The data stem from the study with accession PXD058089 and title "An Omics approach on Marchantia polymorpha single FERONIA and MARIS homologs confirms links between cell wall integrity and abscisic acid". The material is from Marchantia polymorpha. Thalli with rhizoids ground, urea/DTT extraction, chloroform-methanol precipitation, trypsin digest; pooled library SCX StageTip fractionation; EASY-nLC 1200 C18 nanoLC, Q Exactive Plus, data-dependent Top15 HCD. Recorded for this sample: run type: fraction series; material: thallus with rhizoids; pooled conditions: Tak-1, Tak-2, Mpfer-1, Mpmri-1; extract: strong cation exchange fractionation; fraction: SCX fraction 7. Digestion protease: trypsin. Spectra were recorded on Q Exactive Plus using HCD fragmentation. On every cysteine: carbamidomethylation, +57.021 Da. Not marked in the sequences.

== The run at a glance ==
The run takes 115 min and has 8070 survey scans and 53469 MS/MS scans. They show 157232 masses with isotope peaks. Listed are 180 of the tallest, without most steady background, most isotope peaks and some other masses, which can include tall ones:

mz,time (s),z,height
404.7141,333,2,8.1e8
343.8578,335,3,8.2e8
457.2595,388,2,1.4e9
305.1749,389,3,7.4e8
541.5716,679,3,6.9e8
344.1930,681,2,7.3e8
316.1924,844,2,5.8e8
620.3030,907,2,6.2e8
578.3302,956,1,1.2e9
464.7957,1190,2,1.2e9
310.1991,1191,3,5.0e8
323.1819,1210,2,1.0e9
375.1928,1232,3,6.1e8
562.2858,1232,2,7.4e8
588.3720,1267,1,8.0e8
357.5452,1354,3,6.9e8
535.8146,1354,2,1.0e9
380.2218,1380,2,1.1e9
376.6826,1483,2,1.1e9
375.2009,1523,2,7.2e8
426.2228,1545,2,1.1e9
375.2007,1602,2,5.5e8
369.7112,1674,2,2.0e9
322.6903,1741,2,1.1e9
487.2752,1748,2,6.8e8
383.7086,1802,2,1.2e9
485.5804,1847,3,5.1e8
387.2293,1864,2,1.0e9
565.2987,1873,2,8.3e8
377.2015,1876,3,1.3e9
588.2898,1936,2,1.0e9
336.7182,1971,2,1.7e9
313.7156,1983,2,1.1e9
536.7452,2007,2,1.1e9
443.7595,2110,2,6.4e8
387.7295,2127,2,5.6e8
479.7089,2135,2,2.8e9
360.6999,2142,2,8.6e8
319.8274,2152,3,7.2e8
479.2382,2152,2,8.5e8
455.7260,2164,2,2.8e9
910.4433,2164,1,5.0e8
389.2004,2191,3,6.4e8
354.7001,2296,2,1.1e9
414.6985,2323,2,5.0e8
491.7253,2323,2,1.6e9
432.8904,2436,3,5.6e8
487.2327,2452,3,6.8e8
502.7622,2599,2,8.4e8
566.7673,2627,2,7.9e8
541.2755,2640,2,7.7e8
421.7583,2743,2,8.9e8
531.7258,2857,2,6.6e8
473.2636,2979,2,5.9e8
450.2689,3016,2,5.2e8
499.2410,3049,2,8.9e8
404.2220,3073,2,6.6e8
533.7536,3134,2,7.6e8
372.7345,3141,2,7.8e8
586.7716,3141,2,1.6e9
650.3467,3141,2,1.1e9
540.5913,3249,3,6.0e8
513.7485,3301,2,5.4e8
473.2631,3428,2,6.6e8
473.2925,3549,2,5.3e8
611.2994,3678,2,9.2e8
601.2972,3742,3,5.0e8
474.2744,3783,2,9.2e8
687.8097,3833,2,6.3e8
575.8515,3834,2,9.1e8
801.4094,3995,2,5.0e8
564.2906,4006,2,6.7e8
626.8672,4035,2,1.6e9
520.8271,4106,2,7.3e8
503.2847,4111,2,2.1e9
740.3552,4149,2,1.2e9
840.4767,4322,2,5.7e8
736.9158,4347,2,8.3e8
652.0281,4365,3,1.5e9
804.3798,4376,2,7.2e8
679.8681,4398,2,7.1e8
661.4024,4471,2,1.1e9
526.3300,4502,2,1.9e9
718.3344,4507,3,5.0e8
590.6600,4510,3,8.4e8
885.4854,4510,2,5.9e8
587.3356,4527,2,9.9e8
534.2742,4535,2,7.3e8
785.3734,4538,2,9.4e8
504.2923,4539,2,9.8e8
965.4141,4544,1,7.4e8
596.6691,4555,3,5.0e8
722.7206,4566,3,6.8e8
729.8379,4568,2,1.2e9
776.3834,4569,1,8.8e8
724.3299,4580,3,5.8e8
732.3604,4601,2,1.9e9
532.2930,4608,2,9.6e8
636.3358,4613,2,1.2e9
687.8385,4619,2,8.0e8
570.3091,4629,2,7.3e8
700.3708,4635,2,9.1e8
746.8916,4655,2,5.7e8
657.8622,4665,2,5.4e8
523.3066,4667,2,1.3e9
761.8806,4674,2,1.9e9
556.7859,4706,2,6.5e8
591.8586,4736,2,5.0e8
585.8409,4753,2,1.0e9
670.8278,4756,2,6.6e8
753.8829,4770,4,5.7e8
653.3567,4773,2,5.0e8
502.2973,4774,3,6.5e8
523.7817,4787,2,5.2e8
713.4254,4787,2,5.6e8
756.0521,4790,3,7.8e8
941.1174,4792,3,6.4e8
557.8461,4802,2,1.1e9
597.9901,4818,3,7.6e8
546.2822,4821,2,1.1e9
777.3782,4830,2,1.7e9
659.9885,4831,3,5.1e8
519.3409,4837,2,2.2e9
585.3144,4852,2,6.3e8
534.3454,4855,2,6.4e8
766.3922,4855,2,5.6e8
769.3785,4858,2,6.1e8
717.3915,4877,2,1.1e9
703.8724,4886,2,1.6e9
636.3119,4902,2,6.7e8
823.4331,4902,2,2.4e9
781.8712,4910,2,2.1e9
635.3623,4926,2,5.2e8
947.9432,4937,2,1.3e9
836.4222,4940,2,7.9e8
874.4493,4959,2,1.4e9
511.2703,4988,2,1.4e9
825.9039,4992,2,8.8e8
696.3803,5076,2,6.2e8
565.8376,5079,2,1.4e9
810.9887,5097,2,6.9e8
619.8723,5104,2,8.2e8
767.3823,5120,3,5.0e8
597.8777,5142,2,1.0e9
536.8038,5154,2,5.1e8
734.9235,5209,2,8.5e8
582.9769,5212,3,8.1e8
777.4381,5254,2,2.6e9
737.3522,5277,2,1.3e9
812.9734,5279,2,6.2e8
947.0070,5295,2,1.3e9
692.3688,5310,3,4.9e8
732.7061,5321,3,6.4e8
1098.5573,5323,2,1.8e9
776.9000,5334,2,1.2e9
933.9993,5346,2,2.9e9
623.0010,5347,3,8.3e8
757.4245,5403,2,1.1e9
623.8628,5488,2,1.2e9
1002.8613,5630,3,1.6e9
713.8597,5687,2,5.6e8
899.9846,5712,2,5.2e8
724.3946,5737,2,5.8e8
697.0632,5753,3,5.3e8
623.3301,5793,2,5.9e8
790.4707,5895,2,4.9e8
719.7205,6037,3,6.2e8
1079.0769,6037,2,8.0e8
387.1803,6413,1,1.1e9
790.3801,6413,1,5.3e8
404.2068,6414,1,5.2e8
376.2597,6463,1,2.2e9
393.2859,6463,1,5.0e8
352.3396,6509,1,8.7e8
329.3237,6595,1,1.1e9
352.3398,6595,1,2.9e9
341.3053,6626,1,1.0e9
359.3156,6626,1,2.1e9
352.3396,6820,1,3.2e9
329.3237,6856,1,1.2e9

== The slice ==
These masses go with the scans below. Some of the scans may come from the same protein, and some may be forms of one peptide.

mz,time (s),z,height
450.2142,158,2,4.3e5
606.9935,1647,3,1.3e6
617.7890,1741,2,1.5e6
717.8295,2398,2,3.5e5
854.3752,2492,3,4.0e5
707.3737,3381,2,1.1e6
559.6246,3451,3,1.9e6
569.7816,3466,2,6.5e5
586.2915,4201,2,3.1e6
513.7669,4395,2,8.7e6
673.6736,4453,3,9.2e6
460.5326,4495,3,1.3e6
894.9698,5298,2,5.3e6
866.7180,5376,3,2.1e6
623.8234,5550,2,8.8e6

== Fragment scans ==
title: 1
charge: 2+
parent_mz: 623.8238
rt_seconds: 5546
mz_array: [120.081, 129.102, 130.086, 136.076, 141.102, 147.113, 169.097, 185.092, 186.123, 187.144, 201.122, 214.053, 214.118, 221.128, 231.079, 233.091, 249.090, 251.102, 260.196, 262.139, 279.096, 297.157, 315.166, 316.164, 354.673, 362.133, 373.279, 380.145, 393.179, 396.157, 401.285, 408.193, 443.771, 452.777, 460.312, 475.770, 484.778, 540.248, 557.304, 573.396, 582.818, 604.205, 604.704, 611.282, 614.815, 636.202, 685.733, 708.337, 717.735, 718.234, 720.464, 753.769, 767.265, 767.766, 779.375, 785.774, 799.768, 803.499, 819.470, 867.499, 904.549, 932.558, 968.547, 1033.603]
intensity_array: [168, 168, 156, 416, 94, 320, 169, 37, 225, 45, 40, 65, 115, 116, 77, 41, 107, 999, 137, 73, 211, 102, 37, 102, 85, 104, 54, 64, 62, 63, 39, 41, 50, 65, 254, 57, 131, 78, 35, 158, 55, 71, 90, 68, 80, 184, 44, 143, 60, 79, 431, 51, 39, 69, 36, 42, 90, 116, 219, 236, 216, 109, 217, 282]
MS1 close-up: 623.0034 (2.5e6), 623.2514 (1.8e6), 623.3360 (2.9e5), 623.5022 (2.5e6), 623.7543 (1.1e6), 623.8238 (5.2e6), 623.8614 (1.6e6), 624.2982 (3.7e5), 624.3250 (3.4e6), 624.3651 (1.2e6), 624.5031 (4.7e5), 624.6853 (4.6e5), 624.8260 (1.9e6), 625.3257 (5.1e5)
Possible identities:
* DYTM(ox)FISLLK	99%
Protein: FAS1 domain-containing protein (AXG93_115s1680, A0A176W5X8)
Peak identities:
* 147.113 = y(1)+
* 260.196 = y(2)+
* 373.279 = y(3)+
* 460.312 = y(4)+
* 573.396 = y(5)+
* 720.464 = y(6)+
* 867.499 = y(7)+
* 968.547 = y(8)+
* 484.778 = y(8)++
* 279.096 = b(2)+
* 380.145 = b(3)+
* 129.102 = y(1)-H2O+
* 130.086 = y(1)-NH3+
* 803.499 = y(7)-CH4SO+
* 904.549 = y(8)-CH4SO+
* 452.777 = y(8)-CH4SO++
* 475.770 = y(8)-H2O++
* 557.304 = y(9)-H2O++
* 362.133 = b(3)-H2O+
* 251.102 = a(2)+
* 614.815 = p-H2O++
* 201.122 = IS internal
* 231.079 = TM(ox)-H2O internal
* 249.090 = TM(ox) internal
* 396.157 = TM(ox)F internal
* 408.193 = M(ox)FI internal
* 120.081 = Imm-F
* 136.076 = Imm-Y
Likely co-fragmented peptide: NVTLGFVDLLR [z=2] - b(2)+ 214.118, b(3)+ 315.166, y(3)+ 401.285, y(7)+ 819.470, y(8)+ 932.558, y(9)+ 1033.603

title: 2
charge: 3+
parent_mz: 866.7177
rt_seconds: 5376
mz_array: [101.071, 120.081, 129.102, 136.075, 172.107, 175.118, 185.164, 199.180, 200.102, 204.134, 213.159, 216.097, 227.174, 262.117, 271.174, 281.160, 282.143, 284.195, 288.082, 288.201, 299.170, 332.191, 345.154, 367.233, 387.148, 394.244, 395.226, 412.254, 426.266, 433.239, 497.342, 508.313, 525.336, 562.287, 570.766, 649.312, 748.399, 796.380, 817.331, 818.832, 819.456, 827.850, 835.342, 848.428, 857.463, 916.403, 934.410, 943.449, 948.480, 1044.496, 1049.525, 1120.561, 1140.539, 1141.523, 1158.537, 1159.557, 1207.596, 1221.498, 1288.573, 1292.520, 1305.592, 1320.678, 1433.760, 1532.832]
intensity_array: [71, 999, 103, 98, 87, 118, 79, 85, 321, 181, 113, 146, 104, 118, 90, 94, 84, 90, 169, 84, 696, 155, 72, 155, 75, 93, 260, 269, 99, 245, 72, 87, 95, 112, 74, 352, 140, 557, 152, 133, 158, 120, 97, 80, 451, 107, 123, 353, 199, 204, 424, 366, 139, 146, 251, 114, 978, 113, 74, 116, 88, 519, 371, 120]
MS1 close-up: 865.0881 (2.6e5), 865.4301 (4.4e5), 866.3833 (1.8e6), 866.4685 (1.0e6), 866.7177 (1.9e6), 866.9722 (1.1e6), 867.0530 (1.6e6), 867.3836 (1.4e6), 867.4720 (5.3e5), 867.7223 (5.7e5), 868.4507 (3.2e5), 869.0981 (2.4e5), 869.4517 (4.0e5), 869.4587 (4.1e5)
Possible identities: no peptide assigned
Part of the spectrum fits: QAVLLSATEASEMILR [z=2] - y(1)+ 175.118, b(2)+ 200.102, y(2)+ 288.201, b(3)+ 299.170, b(4)+ 412.254, b(5)+ 525.336, y(6)+ 748.399, y(8)+ 948.480, y(9)+ 1049.525, y(10)+ 1120.561, y(11)+ 1207.596, y(12)+ 1320.678, y(13)+ 1433.760, y(14)+ 1532.832

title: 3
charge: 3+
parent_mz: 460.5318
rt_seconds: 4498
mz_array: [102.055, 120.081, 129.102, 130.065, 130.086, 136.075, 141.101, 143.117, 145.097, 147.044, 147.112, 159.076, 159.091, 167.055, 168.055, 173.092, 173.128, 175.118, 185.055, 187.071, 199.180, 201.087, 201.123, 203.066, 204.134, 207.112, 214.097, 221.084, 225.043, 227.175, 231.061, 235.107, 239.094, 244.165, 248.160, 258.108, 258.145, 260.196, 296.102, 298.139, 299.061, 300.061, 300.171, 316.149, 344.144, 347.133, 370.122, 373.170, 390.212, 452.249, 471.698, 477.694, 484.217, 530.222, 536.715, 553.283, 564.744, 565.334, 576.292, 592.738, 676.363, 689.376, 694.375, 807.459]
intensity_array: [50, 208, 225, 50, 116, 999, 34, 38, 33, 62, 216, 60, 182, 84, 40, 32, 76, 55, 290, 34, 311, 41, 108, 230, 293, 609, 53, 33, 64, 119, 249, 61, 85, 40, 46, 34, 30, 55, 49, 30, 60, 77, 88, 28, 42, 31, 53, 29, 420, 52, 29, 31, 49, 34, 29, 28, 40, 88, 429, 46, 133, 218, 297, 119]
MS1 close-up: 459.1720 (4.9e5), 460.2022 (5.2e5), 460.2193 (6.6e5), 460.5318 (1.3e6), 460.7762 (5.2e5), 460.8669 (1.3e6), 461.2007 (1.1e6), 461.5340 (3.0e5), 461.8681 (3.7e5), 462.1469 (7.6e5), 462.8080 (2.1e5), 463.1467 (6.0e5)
Possible identities: no reliable match

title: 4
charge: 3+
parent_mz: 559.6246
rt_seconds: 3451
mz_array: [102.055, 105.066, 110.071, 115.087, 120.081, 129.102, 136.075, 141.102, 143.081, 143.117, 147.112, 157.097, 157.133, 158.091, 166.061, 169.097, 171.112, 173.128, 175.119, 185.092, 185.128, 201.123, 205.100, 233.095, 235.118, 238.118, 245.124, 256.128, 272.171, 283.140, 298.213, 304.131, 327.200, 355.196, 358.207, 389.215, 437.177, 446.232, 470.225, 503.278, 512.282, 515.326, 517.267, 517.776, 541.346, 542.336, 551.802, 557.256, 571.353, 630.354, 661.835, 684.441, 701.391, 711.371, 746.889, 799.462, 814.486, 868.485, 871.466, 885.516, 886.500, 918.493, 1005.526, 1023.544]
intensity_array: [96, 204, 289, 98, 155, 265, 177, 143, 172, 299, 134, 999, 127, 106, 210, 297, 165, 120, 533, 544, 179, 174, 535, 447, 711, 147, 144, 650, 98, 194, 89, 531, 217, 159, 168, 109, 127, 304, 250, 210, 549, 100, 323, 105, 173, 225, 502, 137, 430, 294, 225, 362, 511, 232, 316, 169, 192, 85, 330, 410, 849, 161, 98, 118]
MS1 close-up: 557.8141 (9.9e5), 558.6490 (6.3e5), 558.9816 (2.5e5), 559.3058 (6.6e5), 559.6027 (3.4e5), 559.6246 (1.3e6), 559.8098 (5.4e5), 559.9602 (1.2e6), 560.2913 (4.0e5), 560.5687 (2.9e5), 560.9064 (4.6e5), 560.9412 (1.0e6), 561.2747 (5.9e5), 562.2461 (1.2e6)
Possible identities:
* SPAVSDPHSDLPTVVR	99%
Protein: Cytochrome b561 domain-containing protein (AXG93_1154s1510, A0A176WRF4)
Peak identities:
* 175.119 = y(1)+
* 571.353 = y(5)+
* 684.441 = y(6)+
* 799.462 = y(7)+
* 886.500 = y(8)+
* 1023.544 = y(9)+
* 512.282 = y(9)++
* 661.835 = y(12)++
* 711.371 = y(13)++
* 746.889 = y(14)++
* 185.092 = b(2)+
* 256.128 = b(3)+
* 355.196 = b(4)+
* 557.256 = b(6)+
* 158.091 = y(1)-NH3+
* 868.485 = y(8)-H2O+
* 503.278 = y(9)-H2O++
* 551.802 = y(10)-H2O++
* 238.118 = b(3)-H2O+
* 157.097 = a(2)+
* 327.200 = a(4)+
* 141.102 = PA-CO internal
* 143.117 = AV-CO internal
* 169.097 = PA internal
* 171.112 = AV internal
* 173.128 = TV-CO internal
* 201.123 = TV internal
* 235.118 = PH internal
* 437.177 = SDPH internal
* 470.225 = PAVSD internal
* 110.071 = Imm-H

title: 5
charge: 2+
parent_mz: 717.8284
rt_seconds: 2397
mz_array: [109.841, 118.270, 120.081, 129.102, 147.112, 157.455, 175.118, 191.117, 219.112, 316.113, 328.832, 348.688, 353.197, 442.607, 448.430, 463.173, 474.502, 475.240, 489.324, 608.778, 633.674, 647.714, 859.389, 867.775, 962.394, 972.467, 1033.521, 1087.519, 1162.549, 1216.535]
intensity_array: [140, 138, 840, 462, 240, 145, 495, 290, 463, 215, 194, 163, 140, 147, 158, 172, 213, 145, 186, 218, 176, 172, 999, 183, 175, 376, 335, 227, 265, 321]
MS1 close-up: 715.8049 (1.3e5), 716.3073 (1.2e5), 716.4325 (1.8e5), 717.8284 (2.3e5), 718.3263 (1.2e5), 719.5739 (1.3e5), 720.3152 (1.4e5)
Possible identities:
* FAEDLSTEETHR	90%
Protein: C3H1-type domain-containing protein (Mp_7g01800, A0AAF6BV60)
Peak identities:
* 175.118 = y(1)+
* 859.389 = y(7)+
* 972.467 = y(8)+
* 1087.519 = y(9)+
* 1216.535 = y(10)+
* 608.778 = y(10)++
* 219.112 = b(2)+
* 191.117 = a(2)+
* 316.113 = AED internal
* 120.081 = Imm-F

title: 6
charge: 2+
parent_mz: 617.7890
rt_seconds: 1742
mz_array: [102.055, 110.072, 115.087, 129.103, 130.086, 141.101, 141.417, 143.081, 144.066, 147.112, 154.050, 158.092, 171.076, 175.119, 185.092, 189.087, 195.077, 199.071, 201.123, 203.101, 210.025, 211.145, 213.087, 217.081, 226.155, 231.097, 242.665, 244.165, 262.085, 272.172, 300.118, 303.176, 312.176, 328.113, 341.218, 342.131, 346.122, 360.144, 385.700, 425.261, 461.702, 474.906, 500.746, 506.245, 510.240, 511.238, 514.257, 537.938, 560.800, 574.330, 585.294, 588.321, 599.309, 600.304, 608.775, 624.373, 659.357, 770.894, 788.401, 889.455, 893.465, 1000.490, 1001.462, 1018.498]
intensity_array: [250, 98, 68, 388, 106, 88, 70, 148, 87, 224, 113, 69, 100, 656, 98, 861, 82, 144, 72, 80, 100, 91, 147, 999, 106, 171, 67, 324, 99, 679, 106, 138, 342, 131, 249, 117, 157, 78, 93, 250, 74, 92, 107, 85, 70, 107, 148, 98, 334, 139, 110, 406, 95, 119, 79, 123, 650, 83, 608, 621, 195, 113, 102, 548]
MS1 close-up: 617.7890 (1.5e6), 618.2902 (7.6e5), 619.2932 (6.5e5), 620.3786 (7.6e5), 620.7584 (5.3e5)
Possible identities:
* SEETEAYIHR	99%
Protein: Uncharacterized protein (AXG93_1862s1210, A0A176W837)
Peak identities:
* 175.119 = y(1)+
* 312.176 = y(2)+
* 425.261 = y(3)+
* 588.321 = y(4)+
* 659.357 = y(5)+
* 788.401 = y(6)+
* 889.455 = y(7)+
* 1018.498 = y(8)+
* 217.081 = b(2)+
* 346.122 = b(3)+
* 158.092 = y(1)-NH3+
* 385.700 = y(6)-H2O++
* 1000.490 = y(8)-H2O+
* 1001.462 = y(8)-NH3+
* 500.746 = y(8)-H2O++
* 199.071 = b(2)-H2O+
* 328.113 = b(3)-H2O+
* 189.087 = a(2)+
* 608.775 = p-H2O++
* 203.101 = ET-CO internal
* 213.087 = ET-H2O internal
* 231.097 = ET internal
* 102.055 = Imm-E
* 110.072 = Imm-H

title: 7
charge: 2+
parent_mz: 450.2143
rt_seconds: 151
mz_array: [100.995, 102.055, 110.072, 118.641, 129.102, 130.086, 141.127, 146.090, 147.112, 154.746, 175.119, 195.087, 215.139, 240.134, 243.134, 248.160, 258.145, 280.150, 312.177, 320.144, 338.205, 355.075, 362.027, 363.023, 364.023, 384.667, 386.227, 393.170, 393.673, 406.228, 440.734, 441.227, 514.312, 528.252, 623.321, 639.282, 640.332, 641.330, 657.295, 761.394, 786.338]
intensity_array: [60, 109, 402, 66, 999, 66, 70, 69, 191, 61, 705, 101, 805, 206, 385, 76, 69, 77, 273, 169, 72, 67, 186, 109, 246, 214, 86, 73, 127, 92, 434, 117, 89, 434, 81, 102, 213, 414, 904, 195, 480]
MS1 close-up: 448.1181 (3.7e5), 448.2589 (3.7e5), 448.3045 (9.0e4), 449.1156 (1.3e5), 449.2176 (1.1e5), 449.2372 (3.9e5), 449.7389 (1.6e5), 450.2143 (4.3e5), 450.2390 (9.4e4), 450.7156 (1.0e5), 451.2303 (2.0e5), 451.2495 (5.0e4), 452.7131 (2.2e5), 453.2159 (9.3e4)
Possible identities: unassigned

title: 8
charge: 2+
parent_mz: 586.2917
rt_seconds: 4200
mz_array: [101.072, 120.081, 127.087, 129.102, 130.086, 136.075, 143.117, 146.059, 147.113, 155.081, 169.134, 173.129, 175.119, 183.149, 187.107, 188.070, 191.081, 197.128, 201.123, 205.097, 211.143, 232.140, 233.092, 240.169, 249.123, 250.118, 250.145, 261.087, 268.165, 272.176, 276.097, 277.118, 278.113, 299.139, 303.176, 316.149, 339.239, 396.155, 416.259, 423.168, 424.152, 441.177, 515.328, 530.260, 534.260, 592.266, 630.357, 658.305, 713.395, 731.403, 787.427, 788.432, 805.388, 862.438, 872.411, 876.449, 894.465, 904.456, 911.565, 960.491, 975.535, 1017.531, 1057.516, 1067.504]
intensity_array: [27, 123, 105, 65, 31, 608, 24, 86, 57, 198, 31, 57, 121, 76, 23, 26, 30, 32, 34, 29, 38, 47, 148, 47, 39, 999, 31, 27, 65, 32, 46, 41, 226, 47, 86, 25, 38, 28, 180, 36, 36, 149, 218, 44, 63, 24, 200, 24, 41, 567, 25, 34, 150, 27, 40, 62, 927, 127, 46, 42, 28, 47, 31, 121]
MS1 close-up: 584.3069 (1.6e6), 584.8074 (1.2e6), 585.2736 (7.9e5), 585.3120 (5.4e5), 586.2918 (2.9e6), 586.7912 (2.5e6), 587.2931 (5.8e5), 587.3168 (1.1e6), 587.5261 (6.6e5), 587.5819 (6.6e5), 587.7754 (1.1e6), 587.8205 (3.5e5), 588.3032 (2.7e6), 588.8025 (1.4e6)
Possible identities:
* NYYTDVLAGR	99%
Protein: Peroxidase (AXG93_3698s1040, A0A176VXC1)
Peak identities:
* 175.119 = y(1)+
* 232.140 = y(2)+
* 303.176 = y(3)+
* 416.259 = y(4)+
* 515.328 = y(5)+
* 630.357 = y(6)+
* 731.403 = y(7)+
* 894.465 = y(8)+
* 1057.516 = y(9)+
* 278.113 = b(2)+
* 441.177 = b(3)+
* 713.395 = y(7)-H2O+
* 876.449 = y(8)-H2O+
* 261.087 = b(2)-NH3+
* 423.168 = b(3)-H2O+
* 424.152 = b(3)-NH3+
* 250.118 = a(2)+
* 316.149 = TDV internal
* 136.075 = Imm-Y

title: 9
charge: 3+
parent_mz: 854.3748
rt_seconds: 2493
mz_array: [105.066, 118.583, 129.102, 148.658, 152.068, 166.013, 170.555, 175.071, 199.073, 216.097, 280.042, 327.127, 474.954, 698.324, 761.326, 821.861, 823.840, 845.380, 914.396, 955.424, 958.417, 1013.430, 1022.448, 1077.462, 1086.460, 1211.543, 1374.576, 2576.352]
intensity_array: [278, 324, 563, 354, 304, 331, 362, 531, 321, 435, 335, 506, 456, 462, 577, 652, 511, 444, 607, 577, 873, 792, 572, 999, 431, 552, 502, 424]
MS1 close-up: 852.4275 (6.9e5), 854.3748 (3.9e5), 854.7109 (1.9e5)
Possible identities:
* SSSQQQSSTQ(deam)HYQQQESMGFTR	40%
* SSSQQQ(deam)SSTQHYQQQESMGFTR	25%
* SSSQQQSSTQHYQQQESMGFTR via the M+1 peak	15%
* something unlisted	20%
Deamidation and a 13C precursor both add about 1 Da.
Protein: Uncharacterized protein (AXG93_2727s1190, A0A176VCU5), if the peptide is right
Peak identities (first sequence):
* 698.324 = y(6)+
* 955.424 = y(8)+
* 1211.543 = y(10)+
* 958.417 = y(16)++
* 1022.448 = y(17)++
* 1086.460 = y(18)++
* 175.071 = b(2)+
* 1013.430 = y(17)-H2O++
* 1077.462 = y(18)-H2O++
* 216.097 = SQ internal

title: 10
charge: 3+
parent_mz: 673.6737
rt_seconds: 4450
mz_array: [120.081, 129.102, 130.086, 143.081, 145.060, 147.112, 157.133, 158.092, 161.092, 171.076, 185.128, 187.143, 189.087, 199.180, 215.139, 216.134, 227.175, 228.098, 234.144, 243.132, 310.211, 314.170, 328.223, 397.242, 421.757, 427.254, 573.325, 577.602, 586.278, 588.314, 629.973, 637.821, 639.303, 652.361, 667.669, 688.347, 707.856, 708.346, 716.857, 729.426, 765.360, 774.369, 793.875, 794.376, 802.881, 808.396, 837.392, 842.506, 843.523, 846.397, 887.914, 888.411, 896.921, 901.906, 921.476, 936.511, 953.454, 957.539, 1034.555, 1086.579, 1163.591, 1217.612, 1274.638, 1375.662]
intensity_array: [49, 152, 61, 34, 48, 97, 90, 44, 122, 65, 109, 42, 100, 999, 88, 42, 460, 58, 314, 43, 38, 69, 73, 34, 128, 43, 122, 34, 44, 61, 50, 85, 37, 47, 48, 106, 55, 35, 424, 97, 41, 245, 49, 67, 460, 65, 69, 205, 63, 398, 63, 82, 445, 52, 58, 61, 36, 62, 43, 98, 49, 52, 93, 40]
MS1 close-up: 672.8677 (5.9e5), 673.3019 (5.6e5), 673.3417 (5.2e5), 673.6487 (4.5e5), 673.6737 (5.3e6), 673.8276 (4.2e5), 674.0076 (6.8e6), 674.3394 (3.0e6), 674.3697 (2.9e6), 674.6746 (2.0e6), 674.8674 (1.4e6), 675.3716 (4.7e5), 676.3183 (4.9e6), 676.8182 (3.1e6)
Possible identities:
* LLTSGN(deam)GTGMEDIRPLESK	99%
Protein: ZF-HD dimerization-type domain-containing protein (AXG93_669s1030, A0A176WCI8)
Peak identities:
* 147.112 = y(1)+
* 234.144 = y(2)+
* 573.325 = y(5)+
* 729.426 = y(6)+
* 842.506 = y(7)+
* 421.757 = y(7)++
* 957.539 = y(8)+
* 1086.579 = y(9)+
* 1217.612 = y(10)+
* 1274.638 = y(11)+
* 637.821 = y(11)++
* 688.347 = y(12)++
* 716.857 = y(13)++
* 774.369 = y(14)++
* 802.881 = y(15)++
* 846.397 = y(16)++
* 896.921 = y(17)++
* 953.454 = y(18)++
* 227.175 = b(2)+
* 328.223 = b(3)+
* 129.102 = y(1)-H2O+
* 130.086 = y(1)-NH3+
* 216.134 = y(2)-H2O+
* 707.856 = y(13)-H2O++
* 708.346 = y(13)-NH3++
* 765.360 = y(14)-H2O++
* 793.875 = y(15)-H2O++
* 837.392 = y(16)-H2O++
* 887.914 = y(17)-H2O++
* 888.411 = y(17)-NH3++
* 310.211 = b(3)-H2O+
* 397.242 = b(4)-H2O+
* 199.180 = a(2)+
* 667.669 = p-H2O+++
* 145.060 = SG internal
* 161.092 = TS-CO internal
* 171.076 = TS-H2O internal
* 187.143 = LT-CO internal
* 189.087 = TS internal
* 215.139 = LT internal
* 243.132 = LE internal
* 794.376 = y(15)-H2O++ isotope

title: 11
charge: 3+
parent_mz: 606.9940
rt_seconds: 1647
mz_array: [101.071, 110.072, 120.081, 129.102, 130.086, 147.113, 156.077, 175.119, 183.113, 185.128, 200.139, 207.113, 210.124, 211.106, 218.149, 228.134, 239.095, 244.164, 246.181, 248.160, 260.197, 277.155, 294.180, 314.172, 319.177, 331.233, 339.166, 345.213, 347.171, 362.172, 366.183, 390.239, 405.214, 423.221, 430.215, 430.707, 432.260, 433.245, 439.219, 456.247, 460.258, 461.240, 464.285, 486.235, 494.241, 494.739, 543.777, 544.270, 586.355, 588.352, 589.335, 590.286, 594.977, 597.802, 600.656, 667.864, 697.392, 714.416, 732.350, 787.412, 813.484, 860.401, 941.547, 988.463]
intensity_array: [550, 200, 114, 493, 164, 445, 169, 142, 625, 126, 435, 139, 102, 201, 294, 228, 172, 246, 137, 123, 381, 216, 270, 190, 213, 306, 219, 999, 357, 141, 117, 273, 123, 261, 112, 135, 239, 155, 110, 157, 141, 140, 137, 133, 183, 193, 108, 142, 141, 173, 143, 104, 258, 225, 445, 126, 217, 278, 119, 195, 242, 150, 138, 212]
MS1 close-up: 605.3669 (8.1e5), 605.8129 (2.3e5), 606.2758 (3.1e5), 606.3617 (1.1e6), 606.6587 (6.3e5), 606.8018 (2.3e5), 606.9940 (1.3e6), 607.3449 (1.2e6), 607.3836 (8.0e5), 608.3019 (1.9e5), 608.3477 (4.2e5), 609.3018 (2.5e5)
Possible identities:
* QVQQHQQQVQLQPTK via the M+1 peak	99%
Protein: Uncharacterized protein (AXG93_2727s1190, A0A176VCU5)
Peak identities:
* 147.113 = y(1)+
* 248.160 = y(2)+
* 345.213 = y(3)+
* 586.355 = y(5)+
* 714.416 = y(6)+
* 813.484 = y(7)+
* 941.547 = y(8)+
* 667.864 = y(11)++
* 228.134 = b(2)+
* 439.219 = b(7)++
* 129.102 = y(1)-H2O+
* 130.086 = y(1)-NH3+
* 456.247 = y(4)-NH3+
* 697.392 = y(6)-NH3+
* 787.412 = y(13)-NH3++
* 210.124 = b(2)-H2O+
* 211.106 = b(2)-NH3+
* 339.166 = b(3)-NH3+
* 732.350 = b(6)-NH3+
* 366.183 = b(6)-H2O++
* 860.401 = b(7)-NH3+
* 430.215 = b(7)-H2O++
* 430.707 = b(7)-NH3++
* 988.463 = b(8)-NH3+
* 494.241 = b(8)-H2O++
* 494.739 = b(8)-NH3++
* 543.777 = b(9)-H2O++
* 544.270 = b(9)-NH3++
* 101.071 = a(1)+
* 200.139 = a(2)+
* 600.656 = p-H2O+++
* 110.072 = Imm-H

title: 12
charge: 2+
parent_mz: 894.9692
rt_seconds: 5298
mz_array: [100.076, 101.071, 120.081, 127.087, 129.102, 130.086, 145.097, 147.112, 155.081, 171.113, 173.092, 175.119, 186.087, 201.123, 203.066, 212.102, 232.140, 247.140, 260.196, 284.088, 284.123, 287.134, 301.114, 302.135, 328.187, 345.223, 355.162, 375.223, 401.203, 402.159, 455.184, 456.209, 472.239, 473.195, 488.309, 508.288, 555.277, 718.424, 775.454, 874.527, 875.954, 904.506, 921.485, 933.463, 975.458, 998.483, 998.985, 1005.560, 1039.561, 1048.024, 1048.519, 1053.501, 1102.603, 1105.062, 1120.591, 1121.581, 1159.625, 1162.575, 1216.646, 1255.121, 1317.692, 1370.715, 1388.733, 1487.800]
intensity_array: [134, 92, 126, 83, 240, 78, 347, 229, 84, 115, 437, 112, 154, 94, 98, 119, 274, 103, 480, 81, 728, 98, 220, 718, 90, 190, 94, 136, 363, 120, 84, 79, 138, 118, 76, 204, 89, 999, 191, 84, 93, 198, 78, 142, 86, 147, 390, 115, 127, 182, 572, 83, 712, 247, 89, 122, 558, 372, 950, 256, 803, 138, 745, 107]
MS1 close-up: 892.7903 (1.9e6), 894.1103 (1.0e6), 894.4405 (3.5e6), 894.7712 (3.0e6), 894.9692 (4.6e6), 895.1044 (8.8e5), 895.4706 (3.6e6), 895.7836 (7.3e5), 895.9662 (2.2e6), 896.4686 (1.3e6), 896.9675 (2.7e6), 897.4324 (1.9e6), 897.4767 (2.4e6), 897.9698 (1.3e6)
Possible identities:
* DSVVATGGPTWPIYLGR	99%
Protein: Peroxidase (AXG93_3698s1040, A0A176VXC1)
Peak identities:
* 175.119 = y(1)+
* 232.140 = y(2)+
* 345.223 = y(3)+
* 508.288 = y(4)+
* 718.424 = y(6)+
* 904.506 = y(7)+
* 1005.560 = y(8)+
* 1102.603 = y(9)+
* 1159.625 = y(10)+
* 1216.646 = y(11)+
* 1317.692 = y(12)+
* 1388.733 = y(13)+
* 1487.800 = y(14)+
* 203.066 = b(2)+
* 302.135 = b(3)+
* 401.203 = b(4)+
* 472.239 = b(5)+
* 1370.715 = y(13)-H2O+
* 284.123 = b(3)-H2O+
* 555.277 = b(6)-H2O+
* 1053.501 = b(11)-H2O+
* 127.087 = GP-CO internal
* 145.097 = AT-CO internal
* 155.081 = GP internal
* 171.113 = VA internal
* 173.092 = AT internal
* 212.102 = GGP internal
* 287.134 = ATGG internal

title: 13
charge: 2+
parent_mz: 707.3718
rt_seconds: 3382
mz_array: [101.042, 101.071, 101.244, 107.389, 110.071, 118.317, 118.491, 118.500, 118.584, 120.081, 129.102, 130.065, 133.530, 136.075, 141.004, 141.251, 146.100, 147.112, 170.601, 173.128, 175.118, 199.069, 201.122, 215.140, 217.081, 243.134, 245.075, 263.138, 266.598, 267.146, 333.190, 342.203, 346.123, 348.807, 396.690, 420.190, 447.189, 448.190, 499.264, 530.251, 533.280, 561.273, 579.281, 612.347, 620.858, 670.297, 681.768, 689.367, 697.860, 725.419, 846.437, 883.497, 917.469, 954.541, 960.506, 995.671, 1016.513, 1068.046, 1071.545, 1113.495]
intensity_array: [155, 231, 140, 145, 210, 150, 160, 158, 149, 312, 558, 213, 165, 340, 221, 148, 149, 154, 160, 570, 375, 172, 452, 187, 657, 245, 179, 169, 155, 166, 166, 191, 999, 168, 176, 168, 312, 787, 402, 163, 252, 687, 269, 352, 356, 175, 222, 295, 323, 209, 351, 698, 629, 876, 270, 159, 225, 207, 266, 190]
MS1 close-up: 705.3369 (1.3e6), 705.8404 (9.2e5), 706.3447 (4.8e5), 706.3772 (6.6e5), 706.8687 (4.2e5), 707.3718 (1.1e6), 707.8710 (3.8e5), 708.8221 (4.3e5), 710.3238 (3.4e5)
Possible identities:
* TDELASAIISHQK via the M+1 peak	99%
Protein: Uncharacterized protein (AXG93_1862s1210, A0A176W837)
Peak identities:
* 147.112 = y(1)+
* 499.264 = y(4)+
* 612.347 = y(5)+
* 725.419 = y(6)+
* 883.497 = y(8)+
* 954.541 = y(9)+
* 217.081 = b(2)+
* 346.123 = b(3)+
* 530.251 = b(5)+
* 129.102 = y(1)-H2O+
* 199.069 = b(2)-H2O+
* 670.297 = b(7)-H2O+
* 697.860 = p-H2O++
* 101.071 = Imm-Q
* 110.071 = Imm-H

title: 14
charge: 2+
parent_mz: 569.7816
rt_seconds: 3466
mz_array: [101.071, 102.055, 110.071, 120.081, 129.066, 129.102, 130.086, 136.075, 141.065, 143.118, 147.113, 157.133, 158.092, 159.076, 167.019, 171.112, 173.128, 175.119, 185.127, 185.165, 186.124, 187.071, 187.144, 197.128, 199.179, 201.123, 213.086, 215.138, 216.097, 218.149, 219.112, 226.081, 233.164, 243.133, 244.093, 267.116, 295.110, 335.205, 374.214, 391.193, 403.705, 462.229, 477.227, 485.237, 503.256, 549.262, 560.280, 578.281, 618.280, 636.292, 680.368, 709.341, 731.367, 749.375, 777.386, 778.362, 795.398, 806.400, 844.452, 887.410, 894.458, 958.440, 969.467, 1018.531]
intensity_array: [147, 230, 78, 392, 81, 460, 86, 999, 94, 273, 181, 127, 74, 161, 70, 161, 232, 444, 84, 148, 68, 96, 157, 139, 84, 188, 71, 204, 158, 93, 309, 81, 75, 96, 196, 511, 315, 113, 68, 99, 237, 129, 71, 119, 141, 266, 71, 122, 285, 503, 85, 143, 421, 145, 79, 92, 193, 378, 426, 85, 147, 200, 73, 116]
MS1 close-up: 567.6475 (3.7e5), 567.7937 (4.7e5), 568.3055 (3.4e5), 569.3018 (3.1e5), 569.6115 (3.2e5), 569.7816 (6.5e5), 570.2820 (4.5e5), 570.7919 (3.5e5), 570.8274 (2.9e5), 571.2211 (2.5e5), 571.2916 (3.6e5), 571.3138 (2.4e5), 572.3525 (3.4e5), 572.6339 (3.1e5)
Possible identities:
* YMIIDEAQR	99%
Protein: Uncharacterized protein (AXG93_2727s1190, A0A176VCU5)
Peak identities:
* 175.119 = y(1)+
* 374.214 = y(3)+
* 503.256 = y(4)+
* 618.280 = y(5)+
* 731.367 = y(6)+
* 844.452 = y(7)+
* 295.110 = b(2)+
* 158.092 = y(1)-NH3+
* 267.116 = a(2)+
* 101.071 = Imm-Q
* 102.055 = Imm-E
* 136.075 = Imm-Y

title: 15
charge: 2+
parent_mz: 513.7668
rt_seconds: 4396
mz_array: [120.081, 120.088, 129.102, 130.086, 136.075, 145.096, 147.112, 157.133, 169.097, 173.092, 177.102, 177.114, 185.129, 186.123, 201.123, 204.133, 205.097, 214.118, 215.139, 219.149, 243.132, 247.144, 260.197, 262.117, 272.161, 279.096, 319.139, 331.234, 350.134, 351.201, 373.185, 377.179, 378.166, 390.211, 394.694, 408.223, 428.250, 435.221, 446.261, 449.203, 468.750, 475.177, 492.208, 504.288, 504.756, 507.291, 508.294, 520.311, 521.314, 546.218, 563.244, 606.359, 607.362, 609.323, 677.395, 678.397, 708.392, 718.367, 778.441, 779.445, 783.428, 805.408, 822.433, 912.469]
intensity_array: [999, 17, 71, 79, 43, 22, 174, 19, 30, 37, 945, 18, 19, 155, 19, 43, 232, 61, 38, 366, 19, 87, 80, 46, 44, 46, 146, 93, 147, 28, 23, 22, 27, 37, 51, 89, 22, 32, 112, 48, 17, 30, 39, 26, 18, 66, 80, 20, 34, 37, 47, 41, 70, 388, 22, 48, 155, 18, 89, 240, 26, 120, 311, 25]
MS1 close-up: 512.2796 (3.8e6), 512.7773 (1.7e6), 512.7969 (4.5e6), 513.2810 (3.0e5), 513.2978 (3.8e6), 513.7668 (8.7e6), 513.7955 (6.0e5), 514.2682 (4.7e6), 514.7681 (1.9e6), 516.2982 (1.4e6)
Possible identities:
* GFNVYDAIK	99%
Protein: Peroxidase (AXG93_3698s1040, A0A176VXC1)
Peak identities:
* 147.112 = y(1)+
* 260.197 = y(2)+
* 331.234 = y(3)+
* 446.261 = y(4)+
* 609.323 = y(5)+
* 708.392 = y(6)+
* 822.433 = y(7)+
* 205.097 = b(2)+
* 319.139 = b(3)+
* 129.102 = y(1)-H2O+
* 130.086 = y(1)-NH3+
* 428.250 = y(4)-H2O+
* 805.408 = y(7)-NH3+
* 177.102 = a(2)+
* 504.756 = p-H2O++
* 157.133 = AI-CO internal
* 185.129 = AI internal
* 186.123 = NV-CO internal
* 214.118 = NV internal
* 262.117 = FN internal
* 279.096 = YD internal
* 350.134 = YDA internal
* 377.179 = NVY internal
* 378.166 = VYD internal
* 449.203 = VYDA internal
* 492.208 = NVYD internal
* 120.081 = Imm-F
* 136.075 = Imm-Y

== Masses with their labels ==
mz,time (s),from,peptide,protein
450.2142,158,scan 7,no label,-
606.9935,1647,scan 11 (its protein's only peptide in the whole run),QVQQHQQQVQLQPTK via the M+1 peak,Uncharacterized protein (A0A176VCU5) (rests on one peptide)
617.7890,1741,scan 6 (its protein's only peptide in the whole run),SEETEAYIHR,Uncharacterized protein (A0A176W837) (rests on one peptide)
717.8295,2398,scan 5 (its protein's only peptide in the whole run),FAEDLSTEETHR,C3H1-type domain-containing protein (A0AAF6BV60) (rests on one peptide)
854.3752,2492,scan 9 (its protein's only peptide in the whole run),SSSQQQSSTQ(deam)HYQQQESMGFTR (only a guess),"Uncharacterized protein (A0A176VCU5), if the peptide is right (rests on one peptide)"
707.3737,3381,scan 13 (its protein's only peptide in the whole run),TDELASAIISHQK via the M+1 peak,Uncharacterized protein (A0A176W837) (rests on one peptide)
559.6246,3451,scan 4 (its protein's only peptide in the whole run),SPAVSDPHSDLPTVVR,Cytochrome b561 domain-containing protein (A0A176WRF4) (rests on one peptide)
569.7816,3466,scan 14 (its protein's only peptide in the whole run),YMIIDEAQR,Uncharacterized protein (A0A176VCU5) (rests on one peptide)
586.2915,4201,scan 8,NYYTDVLAGR,Peroxidase (A0A176VXC1)
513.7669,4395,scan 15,GFNVYDAIK,Peroxidase (A0A176VXC1)
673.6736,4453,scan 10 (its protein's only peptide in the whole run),LLTSGN(deam)GTGMEDIRPLESK,ZF-HD dimerization-type domain-containing protein (A0A176WCI8) (rests on one peptide)
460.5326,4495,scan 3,no label,-
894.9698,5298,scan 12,DSVVATGGPTWPIYLGR,Peroxidase (A0A176VXC1)
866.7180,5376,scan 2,no label,-
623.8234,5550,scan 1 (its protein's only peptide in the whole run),DYTM(ox)FISLLK,FAS1 domain-containing protein (A0A176W5X8) (rests on one peptide)

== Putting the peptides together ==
- Scans 6 and 13: 2 peptides of Uncharacterized protein (AXG93_1862s1210, A0A176W837). These scans cover residues 2467-2479 and 3097-3106 of its 3466 residues.
- Scans 8, 12 and 15: 3 peptides of Peroxidase (AXG93_3698s1040, A0A176VXC1). These scans cover residues 114-122, 145-161 and 268-277 of its 339 residues.
- Scans 11 and 14: 2 peptides of Uncharacterized protein (AXG93_2727s1190, A0A176VCU5). These scans cover residues 828-842 and 1462-1470 of its 2902 residues. Scan 9 may belong here too.